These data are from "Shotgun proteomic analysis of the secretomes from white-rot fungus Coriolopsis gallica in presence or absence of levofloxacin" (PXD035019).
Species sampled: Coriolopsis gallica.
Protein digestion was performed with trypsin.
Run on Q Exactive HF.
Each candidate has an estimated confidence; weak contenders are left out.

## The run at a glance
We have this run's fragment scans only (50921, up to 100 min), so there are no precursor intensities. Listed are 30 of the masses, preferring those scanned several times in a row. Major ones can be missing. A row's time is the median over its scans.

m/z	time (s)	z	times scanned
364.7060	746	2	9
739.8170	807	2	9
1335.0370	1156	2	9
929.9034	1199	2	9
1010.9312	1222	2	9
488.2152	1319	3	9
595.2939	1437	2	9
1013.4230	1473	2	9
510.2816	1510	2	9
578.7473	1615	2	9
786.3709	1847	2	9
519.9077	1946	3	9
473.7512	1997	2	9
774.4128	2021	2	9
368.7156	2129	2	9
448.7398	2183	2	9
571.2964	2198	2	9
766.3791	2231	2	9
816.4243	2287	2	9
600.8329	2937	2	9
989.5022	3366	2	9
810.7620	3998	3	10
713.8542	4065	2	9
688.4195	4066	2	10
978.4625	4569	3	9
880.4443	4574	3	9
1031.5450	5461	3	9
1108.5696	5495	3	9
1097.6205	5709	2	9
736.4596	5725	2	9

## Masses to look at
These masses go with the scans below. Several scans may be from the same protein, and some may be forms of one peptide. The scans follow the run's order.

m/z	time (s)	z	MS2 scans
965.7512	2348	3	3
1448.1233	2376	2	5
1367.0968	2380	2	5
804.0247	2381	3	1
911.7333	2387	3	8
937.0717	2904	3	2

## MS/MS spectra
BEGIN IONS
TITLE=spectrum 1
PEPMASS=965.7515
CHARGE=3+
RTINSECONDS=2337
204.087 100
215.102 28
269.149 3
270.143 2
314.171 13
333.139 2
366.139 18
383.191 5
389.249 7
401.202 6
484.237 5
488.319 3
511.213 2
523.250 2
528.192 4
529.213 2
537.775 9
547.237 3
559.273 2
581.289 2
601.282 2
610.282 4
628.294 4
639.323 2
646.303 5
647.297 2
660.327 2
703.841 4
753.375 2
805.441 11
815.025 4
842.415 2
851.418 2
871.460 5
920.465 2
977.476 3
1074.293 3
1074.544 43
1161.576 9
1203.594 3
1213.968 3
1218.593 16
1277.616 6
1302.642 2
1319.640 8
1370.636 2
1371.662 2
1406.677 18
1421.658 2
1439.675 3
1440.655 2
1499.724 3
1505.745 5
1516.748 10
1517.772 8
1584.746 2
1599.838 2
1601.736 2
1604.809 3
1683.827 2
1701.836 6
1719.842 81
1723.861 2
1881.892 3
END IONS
Ranking:
1. DVVSTGSPGDN(+1378.48)VTIR (confidence 90%)
Labelled peaks: 204.087 ox HexNAc, 1719.842 Y1, 215.102 b2, 366.139 ox HexHexNAc, 314.171 b3, 1516.748 Y0, 1517.772 Y0 iso1, 389.249 y3, 401.202 b4, 484.237 b5-H2O, 646.303 b7, 383.191 b4-H2O, 871.460 y8, 528.192 ox Hex2HexNAc, 628.294 b7-H2O, 488.319 y4, 1203.594 y12, 333.139 STGS internal, 647.297 b7 iso1, 559.273 b6

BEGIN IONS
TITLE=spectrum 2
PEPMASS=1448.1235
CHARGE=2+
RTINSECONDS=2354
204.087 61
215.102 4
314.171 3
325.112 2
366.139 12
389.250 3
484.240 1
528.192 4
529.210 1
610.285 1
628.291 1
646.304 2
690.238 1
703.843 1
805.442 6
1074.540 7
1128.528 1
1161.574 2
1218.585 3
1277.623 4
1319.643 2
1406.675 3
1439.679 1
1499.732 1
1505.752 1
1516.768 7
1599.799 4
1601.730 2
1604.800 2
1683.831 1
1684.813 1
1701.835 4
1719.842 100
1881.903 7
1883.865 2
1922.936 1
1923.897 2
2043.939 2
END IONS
Ranking:
1. DVVSTGSPGDN(+1378.48)VTIR (confidence 90%)
Labelled peaks: 1719.842 Y1, 204.087 ox HexNAc, 366.139 ox HexHexNAc, 1516.768 Y0, 528.192 ox Hex2HexNAc, 215.102 b2, 389.250 y3, 314.171 b3, 646.304 b7, 628.291 b7-H2O, 484.240 b5-H2O

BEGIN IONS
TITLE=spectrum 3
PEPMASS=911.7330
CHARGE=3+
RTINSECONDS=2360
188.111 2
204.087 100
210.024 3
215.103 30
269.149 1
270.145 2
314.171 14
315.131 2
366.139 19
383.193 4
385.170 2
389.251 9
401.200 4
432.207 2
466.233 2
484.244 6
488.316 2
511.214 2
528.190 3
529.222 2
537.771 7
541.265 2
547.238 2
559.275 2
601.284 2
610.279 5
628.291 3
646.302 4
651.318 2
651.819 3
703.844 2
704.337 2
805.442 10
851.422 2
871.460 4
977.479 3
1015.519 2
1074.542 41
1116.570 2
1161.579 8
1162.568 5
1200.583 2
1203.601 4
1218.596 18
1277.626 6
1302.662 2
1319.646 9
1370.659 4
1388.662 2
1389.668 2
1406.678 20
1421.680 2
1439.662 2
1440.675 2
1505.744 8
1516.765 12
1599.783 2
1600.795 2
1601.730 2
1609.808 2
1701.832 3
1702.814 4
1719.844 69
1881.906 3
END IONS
Ranking:
1. DVVSTGSPGDN(+1216.42)VTIR (confidence 90%)
Labelled peaks: 204.087 ox HexNAc, 1719.844 Y1, 215.103 b2, 366.139 ox HexHexNAc, 314.171 b3, 1516.765 Y0, 389.251 y3, 484.244 b5-H2O, 646.302 b7, 1203.601 y12, 871.460 y8, 383.193 b4-H2O, 401.200 b4, 528.190 ox Hex2HexNAc, 628.291 b7-H2O, 488.316 y4, 541.265 b6-H2O, 1302.662 y13, 559.275 b6, 1015.519 y10, 1116.570 y11

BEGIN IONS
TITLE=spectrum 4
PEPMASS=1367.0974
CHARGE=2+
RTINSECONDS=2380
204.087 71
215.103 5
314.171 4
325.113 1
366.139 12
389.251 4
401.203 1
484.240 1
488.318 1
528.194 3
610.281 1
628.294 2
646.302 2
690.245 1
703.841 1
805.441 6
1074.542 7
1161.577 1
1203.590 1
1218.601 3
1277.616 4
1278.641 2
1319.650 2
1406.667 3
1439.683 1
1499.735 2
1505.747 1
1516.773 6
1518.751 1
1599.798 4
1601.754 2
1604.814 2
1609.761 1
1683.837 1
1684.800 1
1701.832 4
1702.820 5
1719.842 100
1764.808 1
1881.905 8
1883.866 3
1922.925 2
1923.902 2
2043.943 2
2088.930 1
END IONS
Ranking:
1. DVVSTGSPGDN(+1216.42)VTIR (confidence 90%)
Labelled peaks: 1719.842 Y1, 204.087 ox HexNAc, 366.139 ox HexHexNAc, 1516.773 Y0, 215.103 b2, 389.251 y3, 314.171 b3, 528.194 ox Hex2HexNAc, 646.302 b7, 1922.925 Y2, 1923.902 Y2 iso1, 628.294 b7-H2O, 488.318 y4, 484.240 b5-H2O, 401.203 b4, 1203.590 y12

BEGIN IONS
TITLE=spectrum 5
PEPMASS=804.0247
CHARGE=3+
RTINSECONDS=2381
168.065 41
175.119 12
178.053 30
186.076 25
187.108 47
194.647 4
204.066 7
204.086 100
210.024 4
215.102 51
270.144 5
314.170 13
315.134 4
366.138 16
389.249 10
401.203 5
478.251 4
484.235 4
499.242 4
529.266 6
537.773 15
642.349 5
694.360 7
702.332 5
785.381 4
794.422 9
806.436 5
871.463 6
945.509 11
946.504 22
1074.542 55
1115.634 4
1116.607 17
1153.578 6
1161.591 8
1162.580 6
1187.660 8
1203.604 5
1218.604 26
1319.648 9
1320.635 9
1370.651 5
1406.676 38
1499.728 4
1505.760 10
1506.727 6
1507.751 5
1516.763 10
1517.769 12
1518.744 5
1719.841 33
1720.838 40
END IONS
Ranking:
1. DVVSTGSPGDNVTIR plus an N-glycan near 892 Da; its composition is open, taking the precursor as the M+1 isotope peak (confidence 90%)
Labelled peaks: 204.086 ox HexNAc, 215.102 b2, 187.108 a2, 168.065 ox HexNAc-2H2O, 1720.838 Y1 iso1, 1719.841 Y1, 186.076 ox HexNAc-H2O, 366.138 ox HexHexNAc, 314.170 b3, 175.119 y1, 1517.769 Y0 iso1, 389.249 y3, 1516.763 Y0, 871.463 y8, 1203.604 y12, 401.203 b4, 484.235 b5-H2O

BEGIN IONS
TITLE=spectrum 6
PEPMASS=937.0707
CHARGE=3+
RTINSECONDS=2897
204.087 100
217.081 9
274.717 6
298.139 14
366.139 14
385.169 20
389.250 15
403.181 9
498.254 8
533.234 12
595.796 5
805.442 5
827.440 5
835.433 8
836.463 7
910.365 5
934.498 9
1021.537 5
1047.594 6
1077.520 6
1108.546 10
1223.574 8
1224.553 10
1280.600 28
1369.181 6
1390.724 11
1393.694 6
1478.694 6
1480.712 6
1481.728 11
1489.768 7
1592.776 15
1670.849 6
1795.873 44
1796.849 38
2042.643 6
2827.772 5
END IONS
Ranking:
1. DTVSIGDSTDN(+1216.42)VTIR (confidence 90%)
Labelled peaks: 204.087 ox HexNAc, 1795.873 Y1, 1796.849 Y1 iso1, 385.169 b4-H2O, 389.250 y3, 1592.776 Y0, 366.139 ox HexHexNAc, 298.139 b3-H2O, 217.081 b2, 403.181 b4, 498.254 b5-H2O, 1077.520 y10, 595.796 y11(2+)

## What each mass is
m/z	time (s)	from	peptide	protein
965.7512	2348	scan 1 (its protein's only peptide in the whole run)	DVVSTGSPGDN(+1378.48)VTIR	a variant or close relative of lcc1 (rests on one peptide)
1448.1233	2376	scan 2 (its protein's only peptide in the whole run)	DVVSTGSPGDN(+1378.48)VTIR	a variant or close relative of lcc1 (rests on one peptide)
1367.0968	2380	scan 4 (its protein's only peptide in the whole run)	DVVSTGSPGDN(+1216.42)VTIR	a variant or close relative of lcc1 (rests on one peptide)
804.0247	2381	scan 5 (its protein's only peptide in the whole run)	DVVSTGSPGDNVTIR plus an N-glycan near 892 Da; its composition is open, taking the precursor as the M+1 isotope peak	a variant or close relative of lcc1 (rests on one peptide)
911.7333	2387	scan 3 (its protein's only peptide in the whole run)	DVVSTGSPGDN(+1216.42)VTIR	a variant or close relative of lcc1 (rests on one peptide)
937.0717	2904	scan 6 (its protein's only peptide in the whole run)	DTVSIGDSTDN(+1216.42)VTIR	lcc1 (rests on one peptide)